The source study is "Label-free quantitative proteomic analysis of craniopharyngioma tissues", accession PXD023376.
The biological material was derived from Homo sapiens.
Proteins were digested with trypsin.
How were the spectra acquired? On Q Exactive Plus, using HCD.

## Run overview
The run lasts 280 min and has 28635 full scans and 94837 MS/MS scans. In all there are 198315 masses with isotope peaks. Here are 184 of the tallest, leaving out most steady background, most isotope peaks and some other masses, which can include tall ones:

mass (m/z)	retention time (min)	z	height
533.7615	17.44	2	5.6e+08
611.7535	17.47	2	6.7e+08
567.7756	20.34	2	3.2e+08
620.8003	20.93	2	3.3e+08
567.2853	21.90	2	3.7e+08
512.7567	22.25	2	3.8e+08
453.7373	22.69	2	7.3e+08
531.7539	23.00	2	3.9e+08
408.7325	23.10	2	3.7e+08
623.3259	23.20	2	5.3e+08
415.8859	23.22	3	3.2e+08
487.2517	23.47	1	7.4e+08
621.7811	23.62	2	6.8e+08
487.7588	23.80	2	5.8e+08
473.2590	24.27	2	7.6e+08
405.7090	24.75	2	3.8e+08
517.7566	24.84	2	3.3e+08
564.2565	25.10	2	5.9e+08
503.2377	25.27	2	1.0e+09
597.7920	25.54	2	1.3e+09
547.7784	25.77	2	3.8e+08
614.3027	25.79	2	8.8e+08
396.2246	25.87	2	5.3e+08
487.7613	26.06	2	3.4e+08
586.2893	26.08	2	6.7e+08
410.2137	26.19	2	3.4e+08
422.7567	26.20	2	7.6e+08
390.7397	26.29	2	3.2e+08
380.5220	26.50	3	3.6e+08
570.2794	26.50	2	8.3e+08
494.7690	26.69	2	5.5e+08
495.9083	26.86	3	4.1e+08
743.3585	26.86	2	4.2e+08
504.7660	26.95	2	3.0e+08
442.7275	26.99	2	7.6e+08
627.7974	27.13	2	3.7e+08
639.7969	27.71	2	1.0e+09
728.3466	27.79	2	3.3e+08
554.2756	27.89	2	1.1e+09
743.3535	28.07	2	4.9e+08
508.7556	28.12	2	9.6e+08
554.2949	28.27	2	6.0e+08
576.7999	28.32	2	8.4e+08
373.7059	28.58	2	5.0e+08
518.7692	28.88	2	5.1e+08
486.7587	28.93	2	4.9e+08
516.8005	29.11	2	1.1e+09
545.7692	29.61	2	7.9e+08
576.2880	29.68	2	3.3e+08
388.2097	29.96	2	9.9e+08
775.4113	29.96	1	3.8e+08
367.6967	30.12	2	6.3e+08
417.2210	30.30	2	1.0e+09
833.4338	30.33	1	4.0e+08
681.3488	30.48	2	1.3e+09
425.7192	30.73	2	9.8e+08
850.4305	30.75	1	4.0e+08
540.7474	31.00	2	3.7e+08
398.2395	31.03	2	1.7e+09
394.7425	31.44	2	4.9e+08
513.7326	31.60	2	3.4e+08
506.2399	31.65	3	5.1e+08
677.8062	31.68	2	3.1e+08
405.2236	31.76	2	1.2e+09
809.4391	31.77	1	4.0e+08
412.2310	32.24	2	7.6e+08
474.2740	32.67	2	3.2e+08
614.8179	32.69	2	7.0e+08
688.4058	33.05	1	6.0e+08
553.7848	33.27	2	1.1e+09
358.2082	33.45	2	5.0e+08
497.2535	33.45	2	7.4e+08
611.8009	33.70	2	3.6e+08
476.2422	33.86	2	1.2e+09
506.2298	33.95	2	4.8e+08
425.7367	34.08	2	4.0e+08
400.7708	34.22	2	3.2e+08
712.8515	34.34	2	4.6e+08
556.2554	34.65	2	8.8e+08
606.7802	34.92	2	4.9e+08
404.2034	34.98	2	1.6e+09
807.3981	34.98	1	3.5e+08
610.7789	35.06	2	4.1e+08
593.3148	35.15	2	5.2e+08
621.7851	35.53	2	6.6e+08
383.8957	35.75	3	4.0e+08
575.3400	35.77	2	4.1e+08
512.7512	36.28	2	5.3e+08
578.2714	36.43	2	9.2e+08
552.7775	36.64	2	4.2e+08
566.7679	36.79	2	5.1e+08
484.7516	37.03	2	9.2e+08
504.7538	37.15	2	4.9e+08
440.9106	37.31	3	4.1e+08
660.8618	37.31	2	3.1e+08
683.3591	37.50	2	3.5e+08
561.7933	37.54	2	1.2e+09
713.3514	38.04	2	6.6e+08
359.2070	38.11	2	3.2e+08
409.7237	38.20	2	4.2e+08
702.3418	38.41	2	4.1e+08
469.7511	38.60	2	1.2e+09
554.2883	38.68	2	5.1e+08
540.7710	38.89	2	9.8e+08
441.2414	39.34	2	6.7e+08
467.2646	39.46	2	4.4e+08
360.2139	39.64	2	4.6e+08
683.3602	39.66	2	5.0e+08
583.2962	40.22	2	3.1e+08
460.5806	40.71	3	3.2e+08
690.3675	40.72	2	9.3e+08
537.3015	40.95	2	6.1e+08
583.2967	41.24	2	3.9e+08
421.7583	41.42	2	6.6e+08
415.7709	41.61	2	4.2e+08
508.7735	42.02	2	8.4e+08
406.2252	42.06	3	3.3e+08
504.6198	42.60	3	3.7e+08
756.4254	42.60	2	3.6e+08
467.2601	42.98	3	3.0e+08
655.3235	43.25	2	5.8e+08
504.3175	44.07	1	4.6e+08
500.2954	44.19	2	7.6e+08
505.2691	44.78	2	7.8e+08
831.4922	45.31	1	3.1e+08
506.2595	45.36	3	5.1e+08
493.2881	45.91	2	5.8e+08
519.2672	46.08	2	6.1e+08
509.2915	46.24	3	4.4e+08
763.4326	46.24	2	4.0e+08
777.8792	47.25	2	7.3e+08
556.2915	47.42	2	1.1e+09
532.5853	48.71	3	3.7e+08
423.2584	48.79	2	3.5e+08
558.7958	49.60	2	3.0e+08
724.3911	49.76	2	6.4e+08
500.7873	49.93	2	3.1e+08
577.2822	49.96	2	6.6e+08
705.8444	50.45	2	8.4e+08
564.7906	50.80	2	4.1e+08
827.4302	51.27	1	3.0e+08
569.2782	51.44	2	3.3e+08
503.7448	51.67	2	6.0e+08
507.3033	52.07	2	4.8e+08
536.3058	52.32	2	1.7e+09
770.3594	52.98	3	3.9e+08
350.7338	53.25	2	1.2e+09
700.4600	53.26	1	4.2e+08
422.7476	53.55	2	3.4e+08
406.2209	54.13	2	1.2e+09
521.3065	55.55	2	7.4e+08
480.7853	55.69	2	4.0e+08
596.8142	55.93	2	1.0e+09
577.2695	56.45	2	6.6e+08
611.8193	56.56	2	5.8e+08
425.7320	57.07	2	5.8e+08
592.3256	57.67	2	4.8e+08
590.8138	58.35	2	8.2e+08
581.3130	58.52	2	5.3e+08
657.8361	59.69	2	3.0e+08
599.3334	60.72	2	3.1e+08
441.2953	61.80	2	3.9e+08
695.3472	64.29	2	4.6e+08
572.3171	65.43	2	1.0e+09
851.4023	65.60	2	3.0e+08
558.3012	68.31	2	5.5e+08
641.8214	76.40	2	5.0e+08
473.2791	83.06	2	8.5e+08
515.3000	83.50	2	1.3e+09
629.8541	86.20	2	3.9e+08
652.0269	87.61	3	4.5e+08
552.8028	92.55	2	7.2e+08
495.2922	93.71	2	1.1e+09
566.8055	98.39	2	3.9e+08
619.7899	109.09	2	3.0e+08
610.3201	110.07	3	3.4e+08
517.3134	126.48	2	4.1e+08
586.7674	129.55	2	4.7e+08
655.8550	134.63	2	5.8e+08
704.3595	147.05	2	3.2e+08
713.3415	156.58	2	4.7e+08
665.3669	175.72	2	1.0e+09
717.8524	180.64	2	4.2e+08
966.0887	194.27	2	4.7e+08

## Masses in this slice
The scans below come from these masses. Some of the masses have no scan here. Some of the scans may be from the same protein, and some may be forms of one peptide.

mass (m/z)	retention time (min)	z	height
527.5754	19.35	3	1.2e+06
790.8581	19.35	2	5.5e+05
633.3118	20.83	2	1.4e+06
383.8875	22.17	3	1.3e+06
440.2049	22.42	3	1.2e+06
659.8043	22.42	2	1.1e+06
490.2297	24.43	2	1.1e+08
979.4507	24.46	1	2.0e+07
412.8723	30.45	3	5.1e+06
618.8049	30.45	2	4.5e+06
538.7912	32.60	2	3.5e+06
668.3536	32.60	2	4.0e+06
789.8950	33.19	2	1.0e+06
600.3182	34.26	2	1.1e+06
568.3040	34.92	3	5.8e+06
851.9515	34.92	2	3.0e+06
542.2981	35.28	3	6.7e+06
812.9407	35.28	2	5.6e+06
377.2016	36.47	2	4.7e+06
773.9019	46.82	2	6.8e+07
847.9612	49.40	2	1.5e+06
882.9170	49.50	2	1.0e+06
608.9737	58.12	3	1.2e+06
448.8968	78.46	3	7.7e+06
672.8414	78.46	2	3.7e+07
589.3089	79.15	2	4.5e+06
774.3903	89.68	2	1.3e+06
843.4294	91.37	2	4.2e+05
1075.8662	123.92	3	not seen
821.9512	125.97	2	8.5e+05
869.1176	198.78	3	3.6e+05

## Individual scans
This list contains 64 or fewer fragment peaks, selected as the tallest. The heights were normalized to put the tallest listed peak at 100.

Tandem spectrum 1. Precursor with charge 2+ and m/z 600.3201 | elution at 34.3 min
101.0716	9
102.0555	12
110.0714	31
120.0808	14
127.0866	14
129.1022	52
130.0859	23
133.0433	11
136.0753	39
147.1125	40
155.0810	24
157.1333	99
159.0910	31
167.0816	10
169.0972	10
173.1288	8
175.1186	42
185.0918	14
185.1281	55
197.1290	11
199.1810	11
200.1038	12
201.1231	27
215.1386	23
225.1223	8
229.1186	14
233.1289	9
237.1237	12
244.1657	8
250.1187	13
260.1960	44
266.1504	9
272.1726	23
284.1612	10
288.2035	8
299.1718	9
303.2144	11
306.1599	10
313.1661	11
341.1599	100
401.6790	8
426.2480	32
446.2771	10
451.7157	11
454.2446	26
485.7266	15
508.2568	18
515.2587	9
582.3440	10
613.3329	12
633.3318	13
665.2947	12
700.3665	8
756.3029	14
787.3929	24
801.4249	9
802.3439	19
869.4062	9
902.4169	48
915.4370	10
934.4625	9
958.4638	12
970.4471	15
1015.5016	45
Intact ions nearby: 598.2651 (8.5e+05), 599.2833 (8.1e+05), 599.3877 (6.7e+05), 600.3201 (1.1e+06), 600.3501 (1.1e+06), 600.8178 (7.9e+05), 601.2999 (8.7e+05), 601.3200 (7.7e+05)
Identified fragments:
147.1125  y(1) +K
260.1960  y(2) +L
613.3329  y(5) +HSE
700.3665  y(6) +S
787.3929  y(7) +S
902.4169  y(8) +D
451.7157  y(8)++
1015.5016  y(9) +L
508.2568  y(9)++
185.1281  b(2) +AL
129.1022  y(1)-H2O
130.0859  y(1)-NH3
157.1333  a(2)
102.0555  Imm-E
110.0714  Imm-H
Best candidate: ALLDSSHSELK
How sure: 99%

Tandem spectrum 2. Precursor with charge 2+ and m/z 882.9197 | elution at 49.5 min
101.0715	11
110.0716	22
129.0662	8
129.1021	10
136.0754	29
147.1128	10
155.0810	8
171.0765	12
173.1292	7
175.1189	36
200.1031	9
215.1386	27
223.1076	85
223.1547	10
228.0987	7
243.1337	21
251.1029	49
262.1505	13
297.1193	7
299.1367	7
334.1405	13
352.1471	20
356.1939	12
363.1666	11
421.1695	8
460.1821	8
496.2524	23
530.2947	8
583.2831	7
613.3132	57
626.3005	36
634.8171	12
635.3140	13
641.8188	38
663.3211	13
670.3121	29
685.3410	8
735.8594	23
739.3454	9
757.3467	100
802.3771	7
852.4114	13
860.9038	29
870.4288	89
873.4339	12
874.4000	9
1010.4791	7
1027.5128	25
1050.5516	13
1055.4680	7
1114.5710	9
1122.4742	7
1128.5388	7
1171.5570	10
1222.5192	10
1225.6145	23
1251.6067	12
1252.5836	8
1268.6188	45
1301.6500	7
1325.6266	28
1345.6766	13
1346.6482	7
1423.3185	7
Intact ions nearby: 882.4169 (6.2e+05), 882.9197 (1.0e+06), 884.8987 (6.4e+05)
Identified fragments:
175.1189  y(1) +R
262.1505  y(2) +S
496.2524  y(4) +SF
583.2831  y(5) +S
670.3121  y(6) +S
757.3467  y(7) +S
870.4288  y(8) +I
251.1029  b(2) +SY
352.1471  b(3) +T
739.3454  y(7)-H2O
852.4114  y(8)-H2O
334.1405  b(3)-H2O
421.1695  b(4)-H2O
223.1076  a(2)
155.0810  internal-GP
299.1367  internal-SGPG
136.0754  Imm-Y
Best candidate: SYTSGPGSRISSSSFSR isolated at M+2
How sure: 99%

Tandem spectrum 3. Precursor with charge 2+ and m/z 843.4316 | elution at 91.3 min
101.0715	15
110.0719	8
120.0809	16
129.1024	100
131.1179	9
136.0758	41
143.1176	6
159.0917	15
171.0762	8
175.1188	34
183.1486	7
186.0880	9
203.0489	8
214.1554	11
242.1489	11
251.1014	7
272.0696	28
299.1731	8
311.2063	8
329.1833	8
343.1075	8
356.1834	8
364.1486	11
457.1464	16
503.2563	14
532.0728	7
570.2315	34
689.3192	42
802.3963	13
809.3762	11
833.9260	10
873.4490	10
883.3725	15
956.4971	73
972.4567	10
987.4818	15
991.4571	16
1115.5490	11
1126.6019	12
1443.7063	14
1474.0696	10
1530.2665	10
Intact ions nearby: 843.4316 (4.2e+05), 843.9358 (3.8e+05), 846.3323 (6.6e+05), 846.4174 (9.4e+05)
Identified fragments:
175.1188  y(1) +R
503.2563  y(4) +AEQ
689.3192  y(6) +AD
802.3963  y(7) +I
873.4490  y(8) +A
186.0880  b(2) +GQ
101.0715  Imm-Q
Best candidate: GQRASLEAAIADAEQR
How sure: 90%

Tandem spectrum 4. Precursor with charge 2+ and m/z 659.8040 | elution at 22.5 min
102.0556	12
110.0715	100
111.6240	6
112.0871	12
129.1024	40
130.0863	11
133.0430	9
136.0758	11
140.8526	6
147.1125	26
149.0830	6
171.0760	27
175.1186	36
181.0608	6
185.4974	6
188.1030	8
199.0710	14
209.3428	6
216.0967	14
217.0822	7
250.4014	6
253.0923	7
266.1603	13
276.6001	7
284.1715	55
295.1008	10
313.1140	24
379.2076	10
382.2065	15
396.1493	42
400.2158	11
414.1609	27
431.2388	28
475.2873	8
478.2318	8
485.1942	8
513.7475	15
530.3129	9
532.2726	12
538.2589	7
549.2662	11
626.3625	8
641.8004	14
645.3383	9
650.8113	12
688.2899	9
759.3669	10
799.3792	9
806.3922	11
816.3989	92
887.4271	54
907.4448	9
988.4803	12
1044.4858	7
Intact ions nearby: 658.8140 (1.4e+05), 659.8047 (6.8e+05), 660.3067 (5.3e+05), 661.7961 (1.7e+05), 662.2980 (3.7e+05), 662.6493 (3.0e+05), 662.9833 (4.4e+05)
Identified fragments:
147.1125  y(1) +K
284.1715  y(2) +H
431.2388  y(3) +F
530.3129  y(4) +V
645.3383  y(5) +D
759.3669  y(6) +N
816.3989  y(7) +G
887.4271  y(8) +A
988.4803  y(9) +T
217.0822  b(2) +ES
129.1024  y(1)-H2O
130.0863  y(1)-NH3
266.1603  y(2)-H2O
799.3792  y(7)-NH3
199.0710  b(2)-H2O
313.1140  b(3)-H2O
414.1609  b(4)-H2O
485.1942  b(5)-H2O
102.0556  a(1)
188.1030  internal-NT-CO
216.0967  internal-NT
110.0715  Imm-H
Best candidate: ESNTAGNDVFHK
How sure: 99%

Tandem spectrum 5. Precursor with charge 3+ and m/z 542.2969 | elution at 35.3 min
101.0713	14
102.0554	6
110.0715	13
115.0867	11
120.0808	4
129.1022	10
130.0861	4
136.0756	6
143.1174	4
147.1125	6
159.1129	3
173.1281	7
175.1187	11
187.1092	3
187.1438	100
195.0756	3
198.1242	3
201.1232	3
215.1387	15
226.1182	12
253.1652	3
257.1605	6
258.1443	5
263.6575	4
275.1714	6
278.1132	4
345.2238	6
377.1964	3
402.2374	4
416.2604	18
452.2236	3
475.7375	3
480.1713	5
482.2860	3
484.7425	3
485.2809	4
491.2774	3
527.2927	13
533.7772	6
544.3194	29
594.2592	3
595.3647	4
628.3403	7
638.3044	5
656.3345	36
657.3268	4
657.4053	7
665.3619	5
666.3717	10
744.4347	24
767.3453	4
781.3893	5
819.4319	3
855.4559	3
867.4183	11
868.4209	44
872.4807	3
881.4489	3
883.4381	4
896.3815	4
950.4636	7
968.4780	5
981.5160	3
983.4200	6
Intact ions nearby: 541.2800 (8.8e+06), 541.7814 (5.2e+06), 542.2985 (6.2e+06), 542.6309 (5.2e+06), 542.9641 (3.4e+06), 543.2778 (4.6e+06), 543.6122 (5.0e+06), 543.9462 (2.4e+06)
Identified fragments:
175.1187  y(1) +R
345.2238  y(3) +AV
416.2604  y(4) +A
544.3194  y(5) +Q
657.4053  y(6) +L
744.4347  y(7) +S
485.2809  y(9)++ +PQ
527.2927  b(4)
656.3345  b(5) +E
377.1964  b(6)++ +P
881.4489  b(7) +Q
968.4780  b(8) +S
484.7425  b(8)++
257.1605  y(2)-NH3
253.1652  b(2)-NH3
950.4636  b(8)-H2O
475.7375  b(8)-H2O++
628.3403  a(5)
101.0713  Imm-Q
102.0554  Imm-E
Best candidate: LRQEEPQSLQAAVR
How sure: 99%

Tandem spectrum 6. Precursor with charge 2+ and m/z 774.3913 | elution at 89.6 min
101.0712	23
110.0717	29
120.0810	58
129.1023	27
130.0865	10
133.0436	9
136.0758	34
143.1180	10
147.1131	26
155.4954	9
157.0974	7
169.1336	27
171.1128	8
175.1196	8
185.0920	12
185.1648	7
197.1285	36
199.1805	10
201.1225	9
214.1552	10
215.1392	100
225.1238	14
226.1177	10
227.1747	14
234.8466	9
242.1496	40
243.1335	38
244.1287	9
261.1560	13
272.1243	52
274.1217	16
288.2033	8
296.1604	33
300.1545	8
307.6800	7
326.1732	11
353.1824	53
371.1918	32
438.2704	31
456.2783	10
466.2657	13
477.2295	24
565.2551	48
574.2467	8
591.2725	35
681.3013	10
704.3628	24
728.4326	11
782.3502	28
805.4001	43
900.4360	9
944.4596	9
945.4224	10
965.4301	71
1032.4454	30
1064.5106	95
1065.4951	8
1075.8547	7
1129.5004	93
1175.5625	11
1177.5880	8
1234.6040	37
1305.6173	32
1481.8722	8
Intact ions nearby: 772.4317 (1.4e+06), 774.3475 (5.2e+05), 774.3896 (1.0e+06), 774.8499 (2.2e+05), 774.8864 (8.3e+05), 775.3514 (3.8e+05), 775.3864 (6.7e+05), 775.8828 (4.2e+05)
Identified fragments:
147.1131  y(1) +K
261.1560  y(2) +N
477.2295  y(4) +SE
591.2725  y(5) +N
704.3628  y(6) +L
805.4001  y(7) +T
965.4301  y(8) +C(cam)
1064.5106  y(9) +V
1177.5880  y(10) +I
1234.6040  y(11) +G
243.1335  b(2) +EL
371.1918  b(4) +AG
129.1023  y(1)-H2O
130.0865  y(1)-NH3
244.1287  y(2)-NH3
574.2467  y(5)-NH3
225.1238  b(2)-H2O
296.1604  b(3)-H2O
353.1824  b(4)-H2O
466.2657  b(5)-H2O
215.1392  a(2)
143.1180  internal-GI-CO
171.1128  internal-GI
242.1496  internal-LAG
133.0436  Imm-C(cam)
Best candidate: ELAGIVC(cam)TLNSENK
How sure: 99%
Looks chimeric with: GDVFPSYTC(cam)TC(cam)LK (2+), giving b(3) 272.1243, y(5) 681.3013, y(6) 782.3502, y(8) 1032.4454, y(9) 1129.5004

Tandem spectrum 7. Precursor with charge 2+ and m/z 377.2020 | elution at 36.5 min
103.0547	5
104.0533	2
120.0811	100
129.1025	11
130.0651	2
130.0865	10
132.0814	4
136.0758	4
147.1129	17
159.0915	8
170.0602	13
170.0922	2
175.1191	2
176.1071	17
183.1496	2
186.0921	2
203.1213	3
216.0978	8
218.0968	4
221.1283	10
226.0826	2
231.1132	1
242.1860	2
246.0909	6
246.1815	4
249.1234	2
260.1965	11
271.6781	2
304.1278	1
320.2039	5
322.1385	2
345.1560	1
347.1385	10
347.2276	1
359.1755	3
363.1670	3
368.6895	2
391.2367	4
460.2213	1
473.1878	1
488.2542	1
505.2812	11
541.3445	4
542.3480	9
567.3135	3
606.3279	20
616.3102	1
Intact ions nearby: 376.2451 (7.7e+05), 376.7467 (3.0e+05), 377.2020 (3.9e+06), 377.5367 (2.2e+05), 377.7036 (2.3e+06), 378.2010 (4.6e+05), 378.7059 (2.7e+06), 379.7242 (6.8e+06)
Identified fragments:
147.1129  y(1) +K
391.2367  y(3) +LM
216.0978  b(3) +ASG
363.1670  b(4) +F
129.1025  y(1)-H2O
130.0865  y(1)-NH3
345.1560  b(4)-H2O
368.6895  prec-NH3++
104.0533  Imm-M
120.0811  Imm-F
Best candidate: ASGFLMK
How sure: 55%

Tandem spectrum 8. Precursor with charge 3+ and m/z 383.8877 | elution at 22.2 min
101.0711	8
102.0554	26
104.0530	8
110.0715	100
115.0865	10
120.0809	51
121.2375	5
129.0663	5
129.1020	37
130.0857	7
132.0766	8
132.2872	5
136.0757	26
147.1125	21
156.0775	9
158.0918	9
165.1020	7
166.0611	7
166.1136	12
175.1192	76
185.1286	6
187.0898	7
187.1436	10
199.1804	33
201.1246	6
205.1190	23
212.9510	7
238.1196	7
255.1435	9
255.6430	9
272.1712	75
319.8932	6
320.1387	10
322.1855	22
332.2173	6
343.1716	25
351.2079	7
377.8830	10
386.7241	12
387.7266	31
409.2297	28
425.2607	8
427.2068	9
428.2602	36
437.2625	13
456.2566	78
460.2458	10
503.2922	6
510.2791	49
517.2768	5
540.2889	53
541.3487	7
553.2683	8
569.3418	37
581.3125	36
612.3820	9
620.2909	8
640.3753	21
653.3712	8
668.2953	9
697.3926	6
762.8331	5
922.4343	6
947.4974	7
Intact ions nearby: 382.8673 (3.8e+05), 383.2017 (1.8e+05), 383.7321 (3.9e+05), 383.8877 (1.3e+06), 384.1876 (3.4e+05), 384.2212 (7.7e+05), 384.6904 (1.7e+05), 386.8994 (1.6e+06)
Identified fragments:
175.1192  y(1) +R
272.1712  y(2) +P
409.2297  y(3) +H
205.1190  y(3)++
510.2791  y(4) +T
255.6430  y(4)++
581.3125  y(5) +A
343.1716  b(3) +REG
456.2566  b(4) +L
569.3418  b(5) +L
640.3753  b(6) +A
158.0918  y(1)-NH3
255.1435  y(2)-NH3
428.2602  a(4)
541.3487  a(5)
612.3820  a(6)
377.8830  prec-H2O+++
185.1286  internal-LA
102.0554  Imm-E
110.0715  Imm-H
Best candidate: REGLLATHPR
How sure: 99%

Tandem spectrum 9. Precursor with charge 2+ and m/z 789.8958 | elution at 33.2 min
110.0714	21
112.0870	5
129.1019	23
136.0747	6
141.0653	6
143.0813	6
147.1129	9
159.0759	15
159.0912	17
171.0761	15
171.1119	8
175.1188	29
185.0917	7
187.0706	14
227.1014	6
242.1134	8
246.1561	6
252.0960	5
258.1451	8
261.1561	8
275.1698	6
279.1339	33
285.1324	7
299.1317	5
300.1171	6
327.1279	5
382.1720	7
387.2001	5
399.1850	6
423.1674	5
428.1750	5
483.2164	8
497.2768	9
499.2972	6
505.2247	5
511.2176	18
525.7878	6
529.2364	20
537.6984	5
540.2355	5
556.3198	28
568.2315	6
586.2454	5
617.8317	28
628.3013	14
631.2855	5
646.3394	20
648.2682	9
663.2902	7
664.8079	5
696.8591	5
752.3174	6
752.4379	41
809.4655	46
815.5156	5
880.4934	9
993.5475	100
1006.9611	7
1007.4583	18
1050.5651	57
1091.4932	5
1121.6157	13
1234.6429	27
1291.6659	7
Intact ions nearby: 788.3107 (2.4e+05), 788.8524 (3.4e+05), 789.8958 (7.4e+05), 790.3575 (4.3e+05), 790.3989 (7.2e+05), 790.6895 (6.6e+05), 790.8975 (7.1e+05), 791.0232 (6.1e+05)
Identified fragments:
175.1188  y(1) +R
246.1561  y(2) +A
499.2972  y(5) +PVG
556.3198  y(6) +G
752.4379  y(8) +PV
809.4655  y(9) +G
880.4934  y(10) +A
993.5475  y(11) +P(ox)
497.2768  y(11)++
1050.5651  y(12) +G
525.7878  y(12)++
1121.6157  y(13) +A
1234.6429  y(14) +P(ox)
617.8317  y(14)++
1291.6659  y(15) +G
646.3394  y(15)++
696.8591  y(16)++ +T
187.0706  b(2) +GE
586.2454  b(7)
327.1279  b(4)-H2O
511.2176  b(6)-H2O
568.2315  b(7)-H2O
752.3174  b(9)-H2O
159.0759  a(2)
143.0813  internal-GP(ox)-CO
171.0761  internal-GP(ox)
185.0917  internal-P(ox)A
242.1134  internal-GP(ox)A
299.1317  internal-GP(ox)AG
483.2164  internal-P(ox)AGP(ox)AG
112.0870  Imm-R-NH3
Best candidate: GETGP(ox)AGP(ox)AGPVGPVGAR
How sure: 90%

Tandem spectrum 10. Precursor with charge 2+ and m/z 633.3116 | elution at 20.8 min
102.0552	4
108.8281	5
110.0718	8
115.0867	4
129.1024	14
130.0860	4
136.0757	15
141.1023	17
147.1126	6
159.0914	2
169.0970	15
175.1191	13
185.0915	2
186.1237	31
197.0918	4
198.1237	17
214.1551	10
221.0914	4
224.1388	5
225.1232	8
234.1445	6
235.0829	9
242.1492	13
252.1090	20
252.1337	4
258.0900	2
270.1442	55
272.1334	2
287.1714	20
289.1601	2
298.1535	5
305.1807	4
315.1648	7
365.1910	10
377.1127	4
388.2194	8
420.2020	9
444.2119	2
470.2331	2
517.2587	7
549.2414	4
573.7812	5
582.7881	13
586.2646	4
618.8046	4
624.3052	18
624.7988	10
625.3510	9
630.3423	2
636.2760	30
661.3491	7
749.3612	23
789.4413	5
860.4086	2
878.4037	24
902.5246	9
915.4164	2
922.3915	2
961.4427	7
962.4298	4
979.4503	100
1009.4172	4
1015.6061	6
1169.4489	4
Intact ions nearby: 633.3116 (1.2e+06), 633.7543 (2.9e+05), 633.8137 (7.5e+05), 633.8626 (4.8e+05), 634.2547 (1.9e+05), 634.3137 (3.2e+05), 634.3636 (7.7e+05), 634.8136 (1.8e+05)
Identified fragments:
175.1191  y(1) +R
289.1601  y(2) +N
420.2020  y(3) +M
549.2414  y(4) +E
636.2760  y(5) +S
749.3612  y(6) +I
878.4037  y(7) +E
979.4503  y(8) +T
582.7881  y(9)++ +K(cam)
287.1714  b(2) +TK(cam)
388.2194  b(3) +T
517.2587  b(4) +E
630.3423  b(5) +I
272.1334  y(2)-NH3
961.4427  y(8)-H2O
962.4298  y(8)-NH3
573.7812  y(9)-H2O++
270.1442  b(2)-NH3
624.3052  prec-H2O++
624.7988  prec-NH3++
102.0552  Imm-E
Best candidate: TK(cam)TEISEMNR
How sure: 90%

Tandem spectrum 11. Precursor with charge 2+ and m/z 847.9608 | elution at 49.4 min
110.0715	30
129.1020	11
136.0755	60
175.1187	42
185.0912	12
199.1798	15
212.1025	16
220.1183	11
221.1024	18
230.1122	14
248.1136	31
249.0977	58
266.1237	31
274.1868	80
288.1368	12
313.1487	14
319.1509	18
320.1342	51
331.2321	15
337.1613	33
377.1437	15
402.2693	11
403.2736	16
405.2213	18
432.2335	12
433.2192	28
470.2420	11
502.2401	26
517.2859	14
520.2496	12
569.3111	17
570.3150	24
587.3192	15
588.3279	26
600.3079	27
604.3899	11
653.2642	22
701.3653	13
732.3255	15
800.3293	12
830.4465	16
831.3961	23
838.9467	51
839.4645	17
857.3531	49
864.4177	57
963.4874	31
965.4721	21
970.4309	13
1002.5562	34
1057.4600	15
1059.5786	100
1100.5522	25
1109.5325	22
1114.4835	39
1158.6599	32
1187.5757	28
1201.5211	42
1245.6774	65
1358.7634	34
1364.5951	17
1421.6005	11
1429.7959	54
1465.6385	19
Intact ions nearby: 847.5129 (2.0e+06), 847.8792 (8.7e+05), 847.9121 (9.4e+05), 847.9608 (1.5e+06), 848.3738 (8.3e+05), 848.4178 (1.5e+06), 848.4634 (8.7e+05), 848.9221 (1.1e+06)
Identified fragments:
175.1187  y(1) +R
274.1868  y(2) +V
1002.5562  y(9)
1059.5786  y(10) +G
1245.6774  y(12) +SV
1358.7634  y(13) +L
1429.7959  y(14) +A
266.1237  b(2) +QH
337.1613  b(3) +A
248.1136  b(2)-H2O
249.0977  b(2)-NH3
319.1509  b(3)-H2O
320.1342  b(3)-NH3
432.2335  b(4)-H2O
433.2192  b(4)-NH3
520.2496  b(5)-NH3
212.1025  internal-QT-H2O
230.1122  internal-QT
110.0715  Imm-H
Best candidate: QHALSVGPQTTTLSVR
How sure: 99%

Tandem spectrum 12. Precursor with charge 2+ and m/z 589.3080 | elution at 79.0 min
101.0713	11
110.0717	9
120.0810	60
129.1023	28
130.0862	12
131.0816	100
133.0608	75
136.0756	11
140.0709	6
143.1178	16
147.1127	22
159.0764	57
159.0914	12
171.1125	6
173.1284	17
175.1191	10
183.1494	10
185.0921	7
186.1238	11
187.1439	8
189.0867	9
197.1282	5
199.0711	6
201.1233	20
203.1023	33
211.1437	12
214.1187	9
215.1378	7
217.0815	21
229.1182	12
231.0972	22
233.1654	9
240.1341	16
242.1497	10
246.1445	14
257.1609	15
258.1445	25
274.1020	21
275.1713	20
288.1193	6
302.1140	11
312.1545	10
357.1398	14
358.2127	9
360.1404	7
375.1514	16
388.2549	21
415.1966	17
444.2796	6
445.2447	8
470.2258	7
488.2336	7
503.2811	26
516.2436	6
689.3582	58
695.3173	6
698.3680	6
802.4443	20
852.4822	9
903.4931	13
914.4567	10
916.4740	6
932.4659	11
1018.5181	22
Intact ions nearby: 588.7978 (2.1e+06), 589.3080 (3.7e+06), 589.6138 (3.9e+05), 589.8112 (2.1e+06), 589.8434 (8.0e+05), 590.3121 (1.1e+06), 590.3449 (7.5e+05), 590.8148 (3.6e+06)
Identified fragments:
133.0608  y(1) +N
246.1445  y(2) +L
231.0972  b(2) +ET
360.1404  b(3) +E
488.2336  b(4) +K
229.1182  y(2)-NH3
470.2258  b(4)-H2O
203.1023  a(2)
Best candidate: ETEKTLTELN
How sure: 80%

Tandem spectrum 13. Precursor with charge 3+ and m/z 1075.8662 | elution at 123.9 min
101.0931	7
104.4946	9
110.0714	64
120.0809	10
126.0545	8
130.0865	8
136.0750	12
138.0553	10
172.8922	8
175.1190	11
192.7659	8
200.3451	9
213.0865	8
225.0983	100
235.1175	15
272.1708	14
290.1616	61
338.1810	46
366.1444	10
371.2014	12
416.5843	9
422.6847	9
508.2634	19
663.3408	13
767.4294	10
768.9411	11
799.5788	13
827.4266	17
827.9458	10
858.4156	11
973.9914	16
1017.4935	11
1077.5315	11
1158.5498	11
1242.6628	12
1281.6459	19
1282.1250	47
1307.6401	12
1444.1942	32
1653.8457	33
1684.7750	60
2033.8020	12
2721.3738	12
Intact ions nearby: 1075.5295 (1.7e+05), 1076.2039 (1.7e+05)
Identified fragments:
371.2014  y(3) +HSK
508.2634  y(4) +H
1653.8457  y(14)
827.4266  y(14)++
1281.6459  y(22)++
1444.1942  y(25)++ +PDL
225.0983  b(2) +HS
338.1810  b(3) +L
663.3408  b(6) +PDL
130.0865  y(1)-NH3
213.0865  internal-PD
235.1175  internal-PH
110.0714  Imm-H
136.0750  Imm-Y
Best candidate: HSLPDLPYDYGALEPHINAQIMQLHHSK isolated at M+1
How sure: 30%
Alternative assignments: HSLPDLPYDYGALEPHIN(deam)AQIMQLHHSK, probability 10%

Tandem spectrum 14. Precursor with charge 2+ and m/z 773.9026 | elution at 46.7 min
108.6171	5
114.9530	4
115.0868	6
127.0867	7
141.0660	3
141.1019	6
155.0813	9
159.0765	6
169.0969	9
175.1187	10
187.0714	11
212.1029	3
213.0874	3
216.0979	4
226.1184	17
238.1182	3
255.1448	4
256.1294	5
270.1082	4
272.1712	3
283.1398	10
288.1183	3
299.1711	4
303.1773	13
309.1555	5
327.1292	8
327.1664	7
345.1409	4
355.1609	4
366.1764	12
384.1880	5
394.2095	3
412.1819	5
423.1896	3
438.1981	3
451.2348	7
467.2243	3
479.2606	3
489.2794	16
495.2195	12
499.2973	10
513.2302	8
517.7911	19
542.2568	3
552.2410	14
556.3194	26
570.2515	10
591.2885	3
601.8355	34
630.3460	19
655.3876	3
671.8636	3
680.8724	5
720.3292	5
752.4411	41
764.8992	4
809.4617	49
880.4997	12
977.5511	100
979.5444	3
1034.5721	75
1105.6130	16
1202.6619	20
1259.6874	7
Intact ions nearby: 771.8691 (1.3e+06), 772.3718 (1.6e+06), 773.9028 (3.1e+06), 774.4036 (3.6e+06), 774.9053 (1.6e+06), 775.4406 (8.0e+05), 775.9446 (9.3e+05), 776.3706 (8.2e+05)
Relative to scan 9, the neutral mass is about 31.99 Da lighter. The peaks in common include scan 9's b(2), y(1), y(5), y(6), y(8), y(9) and y(10). Moved by the same mass, divided by the ion's charge: scan 9's y(14) to 1202.6619, y(14)++ to 601.8355, y(15) to 1259.6874, y(15)++ to 630.3460, y(16)++ to 680.8724.
Identified fragments:
175.1187  y(1) +R
303.1773  y(3) +GA
499.2973  y(5) +PV
556.3194  y(6) +G
655.3876  y(7) +V
752.4411  y(8) +P
809.4617  y(9) +G
880.4997  y(10) +A
977.5511  y(11) +P
489.2794  y(11)++
1034.5721  y(12) +G
517.7911  y(12)++
1105.6130  y(13) +A
1202.6619  y(14) +P
601.8355  y(14)++
1259.6874  y(15) +G
630.3460  y(15)++
680.8724  y(16)++ +T
187.0714  b(2) +GE
288.1183  b(3) +T
345.1409  b(4) +G
513.2302  b(6) +PA
570.2515  b(7) +G
671.8636  y(16)-H2O++
270.1082  b(3)-H2O
327.1292  b(4)-H2O
495.2195  b(6)-H2O
552.2410  b(7)-H2O
720.3292  b(9)-H2O
159.0765  a(2)
542.2568  a(7)
764.8992  prec-H2O++
127.0867  internal-GP-CO
141.1019  internal-PA-CO
155.0813  internal-GP
169.0969  internal-PA
226.1184  internal-GPA
238.1182  internal-TGP-H2O
256.1294  internal-TGP
283.1398  internal-GPAG
327.1664  internal-TGPA
394.2095  internal-PAGPA
479.2606  internal-PAGPVG
Best candidate: GETGPAGPAGPVGPVGAR
How sure: 99%

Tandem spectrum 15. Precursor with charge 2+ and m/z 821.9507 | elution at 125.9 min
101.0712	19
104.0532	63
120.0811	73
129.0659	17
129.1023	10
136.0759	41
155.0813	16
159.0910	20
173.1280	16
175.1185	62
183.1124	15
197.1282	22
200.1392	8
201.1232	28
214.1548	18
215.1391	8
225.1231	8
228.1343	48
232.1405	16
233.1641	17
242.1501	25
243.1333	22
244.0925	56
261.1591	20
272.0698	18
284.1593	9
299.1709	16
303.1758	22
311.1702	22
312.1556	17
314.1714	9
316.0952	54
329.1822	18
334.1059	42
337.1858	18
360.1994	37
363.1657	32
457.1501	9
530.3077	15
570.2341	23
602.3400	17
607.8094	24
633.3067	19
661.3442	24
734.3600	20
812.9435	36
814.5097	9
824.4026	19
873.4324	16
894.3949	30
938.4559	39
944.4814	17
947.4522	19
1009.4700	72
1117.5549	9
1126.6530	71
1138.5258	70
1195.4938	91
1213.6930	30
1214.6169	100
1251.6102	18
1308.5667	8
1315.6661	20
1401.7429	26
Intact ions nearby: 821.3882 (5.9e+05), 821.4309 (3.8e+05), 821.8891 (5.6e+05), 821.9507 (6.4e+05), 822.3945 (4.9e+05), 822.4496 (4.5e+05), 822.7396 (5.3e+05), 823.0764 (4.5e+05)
Identified fragments:
175.1185  y(1) +R
814.5097  y(8)
1126.6530  y(11) +PSQ
1213.6930  y(12) +S
1401.7429  y(14) +GM
242.1501  b(2) +QL
299.1709  b(3) +G
225.1231  b(2)-NH3
101.0712  a(1)
214.1548  a(2)
812.9435  prec-H2O++
104.0532  Imm-M
Best candidate: QLGMSPSQSGLLVGIR
How sure: 90%
Looks chimeric with: DSMIWDC(cam)TC(cam)IGAGR (2+), giving y(2) 232.1405, y(3) 303.1758, b(3) 334.1059, y(4) 360.1994, y(7) 734.3600, y(8) 894.3949, y(10) 1195.4938

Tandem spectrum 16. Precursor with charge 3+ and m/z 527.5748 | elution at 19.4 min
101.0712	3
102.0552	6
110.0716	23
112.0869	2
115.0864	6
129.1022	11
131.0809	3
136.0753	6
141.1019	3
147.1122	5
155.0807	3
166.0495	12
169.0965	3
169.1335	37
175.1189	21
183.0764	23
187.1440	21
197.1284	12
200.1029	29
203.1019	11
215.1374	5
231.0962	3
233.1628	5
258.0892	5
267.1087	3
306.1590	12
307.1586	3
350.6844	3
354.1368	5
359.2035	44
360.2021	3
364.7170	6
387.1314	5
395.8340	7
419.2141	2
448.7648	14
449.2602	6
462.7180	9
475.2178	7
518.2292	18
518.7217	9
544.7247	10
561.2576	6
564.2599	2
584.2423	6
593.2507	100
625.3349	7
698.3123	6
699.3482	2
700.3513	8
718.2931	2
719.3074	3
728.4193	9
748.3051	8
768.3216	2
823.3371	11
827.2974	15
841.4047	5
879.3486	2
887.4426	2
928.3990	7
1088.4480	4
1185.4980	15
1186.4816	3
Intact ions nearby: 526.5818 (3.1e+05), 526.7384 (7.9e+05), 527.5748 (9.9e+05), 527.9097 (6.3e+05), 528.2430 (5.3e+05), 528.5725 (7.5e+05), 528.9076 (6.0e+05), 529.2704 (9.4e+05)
Identified fragments:
175.1189  y(1) +R
359.2035  y(3) +PS
561.2576  y(5) +SD
1088.4480  y(9)
544.7247  y(9)++
1185.4980  y(10) +P
593.2507  y(10)++
200.1029  b(2) +AQ
584.2423  y(10)-H2O++
183.0764  b(2)-NH3
169.1335  internal-PV-CO
197.1284  internal-PV
203.1019  internal-ET-CO
231.0962  internal-ET
258.0892  internal-PC(cam)
387.1314  internal-PC(cam)E
101.0712  Imm-Q
102.0552  Imm-E
110.0716  Imm-H
112.0869  Imm-R-NH3
Best candidate: AQPVPC(cam)ETHSDPSR
How sure: 99%

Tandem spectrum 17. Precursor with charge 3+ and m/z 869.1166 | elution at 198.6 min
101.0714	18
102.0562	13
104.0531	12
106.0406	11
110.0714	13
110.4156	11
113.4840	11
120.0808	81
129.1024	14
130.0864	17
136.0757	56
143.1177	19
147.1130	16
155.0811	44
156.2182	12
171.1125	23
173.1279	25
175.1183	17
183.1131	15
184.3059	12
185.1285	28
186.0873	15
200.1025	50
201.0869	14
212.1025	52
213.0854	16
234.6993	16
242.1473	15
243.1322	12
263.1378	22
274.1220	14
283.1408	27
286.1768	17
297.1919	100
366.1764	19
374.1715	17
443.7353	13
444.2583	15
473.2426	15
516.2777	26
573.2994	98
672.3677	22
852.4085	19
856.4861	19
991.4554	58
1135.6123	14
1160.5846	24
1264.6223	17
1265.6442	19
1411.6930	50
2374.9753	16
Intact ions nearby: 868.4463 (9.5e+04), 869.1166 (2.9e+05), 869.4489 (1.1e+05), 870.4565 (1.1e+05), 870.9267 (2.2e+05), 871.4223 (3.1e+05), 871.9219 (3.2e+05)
Identified fragments: no assignments
Best candidate: unknown

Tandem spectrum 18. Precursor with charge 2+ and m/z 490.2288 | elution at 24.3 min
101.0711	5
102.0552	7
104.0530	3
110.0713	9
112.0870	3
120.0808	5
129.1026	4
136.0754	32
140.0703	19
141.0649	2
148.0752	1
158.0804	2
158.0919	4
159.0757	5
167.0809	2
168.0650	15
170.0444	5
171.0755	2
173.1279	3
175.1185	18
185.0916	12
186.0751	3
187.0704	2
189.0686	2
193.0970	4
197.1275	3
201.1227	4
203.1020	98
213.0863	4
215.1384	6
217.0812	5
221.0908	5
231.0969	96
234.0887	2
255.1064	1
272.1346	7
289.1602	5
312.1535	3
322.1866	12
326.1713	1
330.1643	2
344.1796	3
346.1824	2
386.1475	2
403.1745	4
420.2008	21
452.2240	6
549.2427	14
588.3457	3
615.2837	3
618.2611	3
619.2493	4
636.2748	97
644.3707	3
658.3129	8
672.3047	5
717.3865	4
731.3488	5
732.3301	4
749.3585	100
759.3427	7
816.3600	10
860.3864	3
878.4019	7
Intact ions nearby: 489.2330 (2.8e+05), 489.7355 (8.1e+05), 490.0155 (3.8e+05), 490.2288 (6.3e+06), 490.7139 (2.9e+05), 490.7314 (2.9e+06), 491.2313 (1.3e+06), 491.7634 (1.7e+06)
Against scan 10, this peptide measures about 286.17 Da lighter. Shared peaks include that scan's y(1), y(2), y(3), y(4), y(5), y(6) and y(7). Shifted by that mass: scan 10's b(4) to 231.0969 (b(2) here), b(5) to 344.1796 (b(3) here).
Identified fragments:
175.1185  y(1) +R
289.1602  y(2) +N
420.2008  y(3) +M
549.2427  y(4) +E
636.2748  y(5) +S
749.3585  y(6) +I
878.4019  y(7) +E
231.0969  b(2) +TE
344.1796  b(3) +I
158.0919  y(1)-NH3
272.1346  y(2)-NH3
403.1745  y(3)-NH3
618.2611  y(5)-H2O
619.2493  y(5)-NH3
731.3488  y(6)-H2O
732.3301  y(6)-NH3
860.3864  y(7)-H2O
213.0863  b(2)-H2O
326.1713  b(3)-H2O
203.1020  a(2)
173.1279  internal-IS-CO
201.1227  internal-IS
217.0812  internal-SE
312.1535  internal-EIS-H2O
330.1643  internal-EIS
102.0552  Imm-E
104.0530  Imm-M
112.0870  Imm-R-NH3
Best candidate: TEISEMNR
How sure: 99%

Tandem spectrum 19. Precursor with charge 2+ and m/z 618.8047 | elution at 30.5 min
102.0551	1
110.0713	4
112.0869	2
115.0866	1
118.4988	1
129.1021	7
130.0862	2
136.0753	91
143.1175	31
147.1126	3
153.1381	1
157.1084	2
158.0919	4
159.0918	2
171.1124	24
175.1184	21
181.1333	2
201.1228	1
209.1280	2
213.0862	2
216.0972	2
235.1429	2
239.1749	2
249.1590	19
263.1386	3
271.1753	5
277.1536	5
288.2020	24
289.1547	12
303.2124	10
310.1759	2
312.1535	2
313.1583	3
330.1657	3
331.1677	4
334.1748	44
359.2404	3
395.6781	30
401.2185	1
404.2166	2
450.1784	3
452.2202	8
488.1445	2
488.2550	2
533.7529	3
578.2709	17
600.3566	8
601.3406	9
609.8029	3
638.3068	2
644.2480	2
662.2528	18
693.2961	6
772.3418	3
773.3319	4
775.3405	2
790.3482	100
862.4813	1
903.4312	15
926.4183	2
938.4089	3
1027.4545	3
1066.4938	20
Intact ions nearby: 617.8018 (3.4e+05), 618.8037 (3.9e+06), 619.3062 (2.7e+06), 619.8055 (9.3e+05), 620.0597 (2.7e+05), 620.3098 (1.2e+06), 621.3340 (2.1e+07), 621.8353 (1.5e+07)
Identified fragments:
175.1184  y(1) +R
790.3482  y(7)
395.6781  y(7)++
903.4312  y(8) +L
452.2202  y(8)++
1066.4938  y(9) +Y
533.7529  y(9)++
171.1124  b(2) +GL
334.1748  b(3) +Y
157.1084  y(1)-H2O
158.0919  y(1)-NH3
772.3418  y(7)-H2O
143.1175  a(2)
609.8029  prec-H2O++
249.1590  internal-LY-CO
277.1536  internal-LY
102.0551  Imm-E
112.0869  Imm-R-NH3
136.0753  Imm-Y
159.0918  Imm-W
Best candidate: GLYLEGAGWDR
How sure: 90%

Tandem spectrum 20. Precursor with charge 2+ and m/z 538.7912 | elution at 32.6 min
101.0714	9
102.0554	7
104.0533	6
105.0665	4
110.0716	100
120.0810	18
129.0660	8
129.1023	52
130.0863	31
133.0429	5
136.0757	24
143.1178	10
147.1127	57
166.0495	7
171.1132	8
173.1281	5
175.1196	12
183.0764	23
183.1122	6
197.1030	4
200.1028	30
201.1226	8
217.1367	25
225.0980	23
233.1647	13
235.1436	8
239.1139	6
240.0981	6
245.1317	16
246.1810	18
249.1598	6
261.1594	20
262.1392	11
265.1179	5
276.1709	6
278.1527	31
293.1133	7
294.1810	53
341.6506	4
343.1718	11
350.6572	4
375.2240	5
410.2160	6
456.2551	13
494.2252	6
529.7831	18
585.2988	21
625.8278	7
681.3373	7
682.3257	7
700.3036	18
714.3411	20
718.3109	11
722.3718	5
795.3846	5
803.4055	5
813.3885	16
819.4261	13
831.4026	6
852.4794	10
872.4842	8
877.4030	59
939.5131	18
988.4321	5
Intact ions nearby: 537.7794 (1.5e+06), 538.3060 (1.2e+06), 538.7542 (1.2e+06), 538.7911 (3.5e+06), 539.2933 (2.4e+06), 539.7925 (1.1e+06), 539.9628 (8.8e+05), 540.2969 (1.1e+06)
Identified fragments:
147.1127  y(1) +K
246.1810  y(2) +V
852.4794  y(8)
939.5131  y(9) +S
225.0980  b(2) +HS
718.3109  b(7)
831.4026  b(8) +I
129.1023  y(1)-H2O
130.0863  y(1)-NH3
700.3036  b(7)-H2O
350.6572  b(7)-H2O++
813.3885  b(8)-H2O
197.1030  a(2)
803.4055  a(8)
529.7831  prec-H2O++
110.0716  Imm-H
120.0810  Imm-F
Best candidate: HSATFSSIVK
How sure: 99%

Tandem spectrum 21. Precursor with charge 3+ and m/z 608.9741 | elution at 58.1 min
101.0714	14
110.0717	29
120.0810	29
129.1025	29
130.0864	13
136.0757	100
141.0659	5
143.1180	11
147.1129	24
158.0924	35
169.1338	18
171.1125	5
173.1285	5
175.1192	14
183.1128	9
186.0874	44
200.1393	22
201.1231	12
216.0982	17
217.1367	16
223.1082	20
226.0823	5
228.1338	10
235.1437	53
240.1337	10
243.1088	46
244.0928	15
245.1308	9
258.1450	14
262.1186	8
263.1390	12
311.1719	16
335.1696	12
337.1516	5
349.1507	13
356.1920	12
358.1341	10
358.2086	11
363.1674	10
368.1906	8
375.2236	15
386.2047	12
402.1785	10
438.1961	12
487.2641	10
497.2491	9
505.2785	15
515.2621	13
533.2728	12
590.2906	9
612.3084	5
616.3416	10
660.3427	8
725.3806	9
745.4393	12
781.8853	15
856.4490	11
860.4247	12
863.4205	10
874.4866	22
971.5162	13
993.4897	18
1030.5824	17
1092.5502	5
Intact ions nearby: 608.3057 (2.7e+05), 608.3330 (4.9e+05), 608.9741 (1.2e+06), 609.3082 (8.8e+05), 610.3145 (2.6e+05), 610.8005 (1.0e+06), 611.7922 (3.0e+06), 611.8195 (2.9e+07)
Identified fragments:
147.1129  y(1) +K
612.3084  y(5)
725.3806  y(6) +I
856.4490  y(7) +M
993.4897  y(8) +H
497.2491  y(8)++
1092.5502  y(9) +V
660.3427  y(11)++ +NL
781.8853  y(13)++ +NE
863.4205  y(14)++ +Y
263.1390  b(2) +VY
129.1025  y(1)-H2O
130.0864  y(1)-NH3
258.1450  y(2)-NH3
245.1308  b(2)-H2O
235.1437  a(2)
358.1341  internal-NEN
101.0714  Imm-Q
110.0717  Imm-H
136.0757  Imm-Y
Best candidate: VYNENLVHMIEHAQK
How sure: 99%

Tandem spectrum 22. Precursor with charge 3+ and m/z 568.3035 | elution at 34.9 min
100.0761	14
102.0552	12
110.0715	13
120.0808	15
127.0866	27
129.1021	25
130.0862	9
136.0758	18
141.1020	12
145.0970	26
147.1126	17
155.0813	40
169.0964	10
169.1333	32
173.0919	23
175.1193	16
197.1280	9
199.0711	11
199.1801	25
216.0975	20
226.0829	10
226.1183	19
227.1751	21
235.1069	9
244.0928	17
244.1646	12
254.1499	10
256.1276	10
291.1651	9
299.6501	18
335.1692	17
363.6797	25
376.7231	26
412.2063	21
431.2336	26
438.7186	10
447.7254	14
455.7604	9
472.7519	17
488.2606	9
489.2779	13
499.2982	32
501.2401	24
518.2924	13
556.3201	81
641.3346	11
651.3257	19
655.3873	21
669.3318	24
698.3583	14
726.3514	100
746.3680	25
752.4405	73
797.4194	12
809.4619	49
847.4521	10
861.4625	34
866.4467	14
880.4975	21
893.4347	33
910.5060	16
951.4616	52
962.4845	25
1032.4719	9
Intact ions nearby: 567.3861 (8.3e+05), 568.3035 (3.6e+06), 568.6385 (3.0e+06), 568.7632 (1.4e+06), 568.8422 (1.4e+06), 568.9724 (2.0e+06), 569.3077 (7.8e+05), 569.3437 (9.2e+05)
Compared with scan 14, the neutral mass is about 156.10 Da heavier. The peaks in common include that scan's y(1), y(5), y(6), y(7), y(8), y(9), y(10) and y(11)++. Moved by the same mass: scan 14's b(4) to 501.2401 (b(5) here), b(6) to 669.3318 (b(7) here), b(7) to 726.3514 (b(8) here).
Identified fragments:
175.1193  y(1) +R
499.2982  y(5)
556.3201  y(6) +G
655.3873  y(7) +V
752.4405  y(8) +P
376.7231  y(8)++
809.4619  y(9) +G
880.4975  y(10) +A
489.2779  y(11)++ +P
501.2401  b(5)
299.6501  b(6)++ +P
669.3318  b(7) +A
335.1692  b(7)++
726.3514  b(8) +G
363.6797  b(8)++
412.2063  b(9)++ +P
447.7254  b(10)++ +A
951.4616  b(11) +G
438.7186  b(10)-H2O++
641.3346  a(7)
698.3583  a(8)
127.0866  internal-GP-CO
141.1020  internal-PA-CO
155.0813  internal-GP
169.0964  internal-PA
169.1333  internal-PV-CO
197.1280  internal-PV
226.1183  internal-GPA
254.1499  internal-GPV
256.1276  internal-TGP
102.0552  Imm-E
Best candidate: RGETGPAGPAGPVGPVGAR
How sure: 99%

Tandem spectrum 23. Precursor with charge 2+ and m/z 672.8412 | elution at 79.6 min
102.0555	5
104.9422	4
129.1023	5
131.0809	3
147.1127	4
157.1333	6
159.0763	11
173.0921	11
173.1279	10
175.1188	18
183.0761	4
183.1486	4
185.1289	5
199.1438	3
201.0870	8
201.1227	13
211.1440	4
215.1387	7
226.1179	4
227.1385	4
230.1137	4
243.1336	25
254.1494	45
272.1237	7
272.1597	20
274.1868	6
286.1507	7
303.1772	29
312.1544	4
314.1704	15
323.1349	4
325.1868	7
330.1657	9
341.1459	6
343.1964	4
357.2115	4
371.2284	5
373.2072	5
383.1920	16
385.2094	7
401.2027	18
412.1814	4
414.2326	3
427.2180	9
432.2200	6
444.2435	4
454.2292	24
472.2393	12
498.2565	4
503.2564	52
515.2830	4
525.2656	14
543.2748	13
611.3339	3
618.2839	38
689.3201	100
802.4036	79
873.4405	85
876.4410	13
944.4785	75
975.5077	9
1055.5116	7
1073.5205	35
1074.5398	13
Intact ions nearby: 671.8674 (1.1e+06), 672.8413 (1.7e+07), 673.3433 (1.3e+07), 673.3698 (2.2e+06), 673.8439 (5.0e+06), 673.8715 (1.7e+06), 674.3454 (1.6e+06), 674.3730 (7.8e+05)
Against scan 3, the neutral mass is about 341.18 Da lighter. The peaks in common include scan 3's y(1), y(4), y(6), y(7) and y(8).
Identified fragments:
175.1188  y(1) +R
303.1772  y(2) +Q
432.2200  y(3) +E
503.2564  y(4) +A
618.2839  y(5) +D
689.3201  y(6) +A
802.4036  y(7) +I
873.4405  y(8) +A
944.4785  y(9) +A
1073.5205  y(10) +E
159.0763  b(2) +AS
272.1597  b(3) +L
401.2027  b(4) +E
472.2393  b(5) +A
543.2748  b(6) +A
286.1507  y(2)-NH3
1055.5116  y(10)-H2O
254.1494  b(3)-H2O
383.1920  b(4)-H2O
454.2292  b(5)-H2O
525.2656  b(6)-H2O
131.0809  a(2)
373.2072  a(4)
444.2435  a(5)
515.2830  a(6)
157.1333  internal-AI-CO
173.0921  internal-EA-CO
173.1279  internal-SL-CO
183.0761  internal-EA-H2O
185.1289  internal-AI
201.0870  internal-EA
201.1227  internal-SL
215.1387  internal-LE-CO
243.1336  internal-LE
272.1237  internal-EAA
312.1544  internal-SLE-H2O
314.1704  internal-LEA
330.1657  internal-SLE
385.2094  internal-LEAA
102.0555  Imm-E
Best candidate: ASLEAAIADAEQR
How sure: 99%

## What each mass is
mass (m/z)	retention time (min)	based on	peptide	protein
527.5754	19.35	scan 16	AQPVPC(cam)ETHSDPSR	MFSD6
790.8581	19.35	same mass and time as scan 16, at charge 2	AQPVPC(cam)ETHSDPSR	MFSD6
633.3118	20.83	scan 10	TK(cam)TEISEMNR	KRT8 (or a close relative)
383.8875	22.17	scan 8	REGLLATHPR	MAP1S
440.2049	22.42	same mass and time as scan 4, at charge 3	ESNTAGNDVFHK	CLIC3
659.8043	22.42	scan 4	ESNTAGNDVFHK	CLIC3
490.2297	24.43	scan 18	TEISEMNR	KRT8 (or a close relative)
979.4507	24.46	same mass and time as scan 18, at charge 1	TEISEMNR	KRT8 (or a close relative)
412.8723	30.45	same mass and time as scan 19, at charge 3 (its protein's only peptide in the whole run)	GLYLEGAGWDR	DNAH2 (rests on one peptide)
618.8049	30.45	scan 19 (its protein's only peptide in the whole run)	GLYLEGAGWDR	DNAH2 (rests on one peptide)
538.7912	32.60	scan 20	HSATFSSIVK	MAP1S
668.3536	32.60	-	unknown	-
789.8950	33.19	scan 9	GETGP(ox)AGP(ox)AGPVGPVGAR	COL1A1
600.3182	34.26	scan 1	ALLDSSHSELK	PML
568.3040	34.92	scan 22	RGETGPAGPAGPVGPVGAR	COL1A1
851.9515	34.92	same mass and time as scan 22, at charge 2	RGETGPAGPAGPVGPVGAR	COL1A1
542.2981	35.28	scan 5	LRQEEPQSLQAAVR	PML
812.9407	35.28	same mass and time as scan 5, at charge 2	LRQEEPQSLQAAVR	PML
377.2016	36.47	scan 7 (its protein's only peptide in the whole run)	ASGFLMK (uncertain)	PGK2, if the peptide is right (rests on one peptide)
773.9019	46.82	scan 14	GETGPAGPAGPVGPVGAR	COL1A1
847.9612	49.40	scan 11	QHALSVGPQTTTLSVR	COL12A1
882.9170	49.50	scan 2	SYTSGPGSRISSSSFSR isolated at M+2	KRT8 (or a close relative)
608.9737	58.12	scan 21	VYNENLVHMIEHAQK	BCAS2
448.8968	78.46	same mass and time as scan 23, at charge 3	ASLEAAIADAEQR	KRT8 (or a close relative)
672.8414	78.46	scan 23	ASLEAAIADAEQR	KRT8 (or a close relative)
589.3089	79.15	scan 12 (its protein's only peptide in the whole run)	ETEKTLTELN (uncertain)	SNAP23, if the peptide is right (rests on one peptide)
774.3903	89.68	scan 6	ELAGIVC(cam)TLNSENK	THUMPD1
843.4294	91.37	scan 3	GQRASLEAAIADAEQR	KRT8 (or a close relative)
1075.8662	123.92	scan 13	HSLPDLPYDYGALEPHINAQIMQLHHSK isolated at M+1 (only a guess)	SOD2, if the peptide is right
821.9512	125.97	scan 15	QLGMSPSQSGLLVGIR	MFSD6
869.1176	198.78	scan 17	unknown	-

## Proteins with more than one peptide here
- Scans 1 and 5: 2 peptides of Protein PML (PML, P29590). These scans cover residues 216-226 and 359-372 of its 882 residues.
- Scans 2, 3, 10, 18 and 23: 5 peptides of Keratin, type II cytoskeletal 8 (KRT8, P05787). These scans cover residues 24-40, 303-312 and 326-341 of its 483 residues.
- Scans 8 and 20: 2 peptides of Microtubule-associated protein 1S (MAP1S, Q66K74). These scans cover residues 64-73 and 484-493 of its 1059 residues.
- Scans 9, 14 and 22: 2 peptides of Collagen alpha-1(I) chain (COL1A1, P02452). These scans cover residues 1066-1084 of its 1464 residues.
- Scans 15 and 16: 2 peptides of Major facilitator superfamily domain-containing protein 6 (MFSD6, Q6ZSS7). These scans cover residues 95-110 and 738-751 of its 791 residues.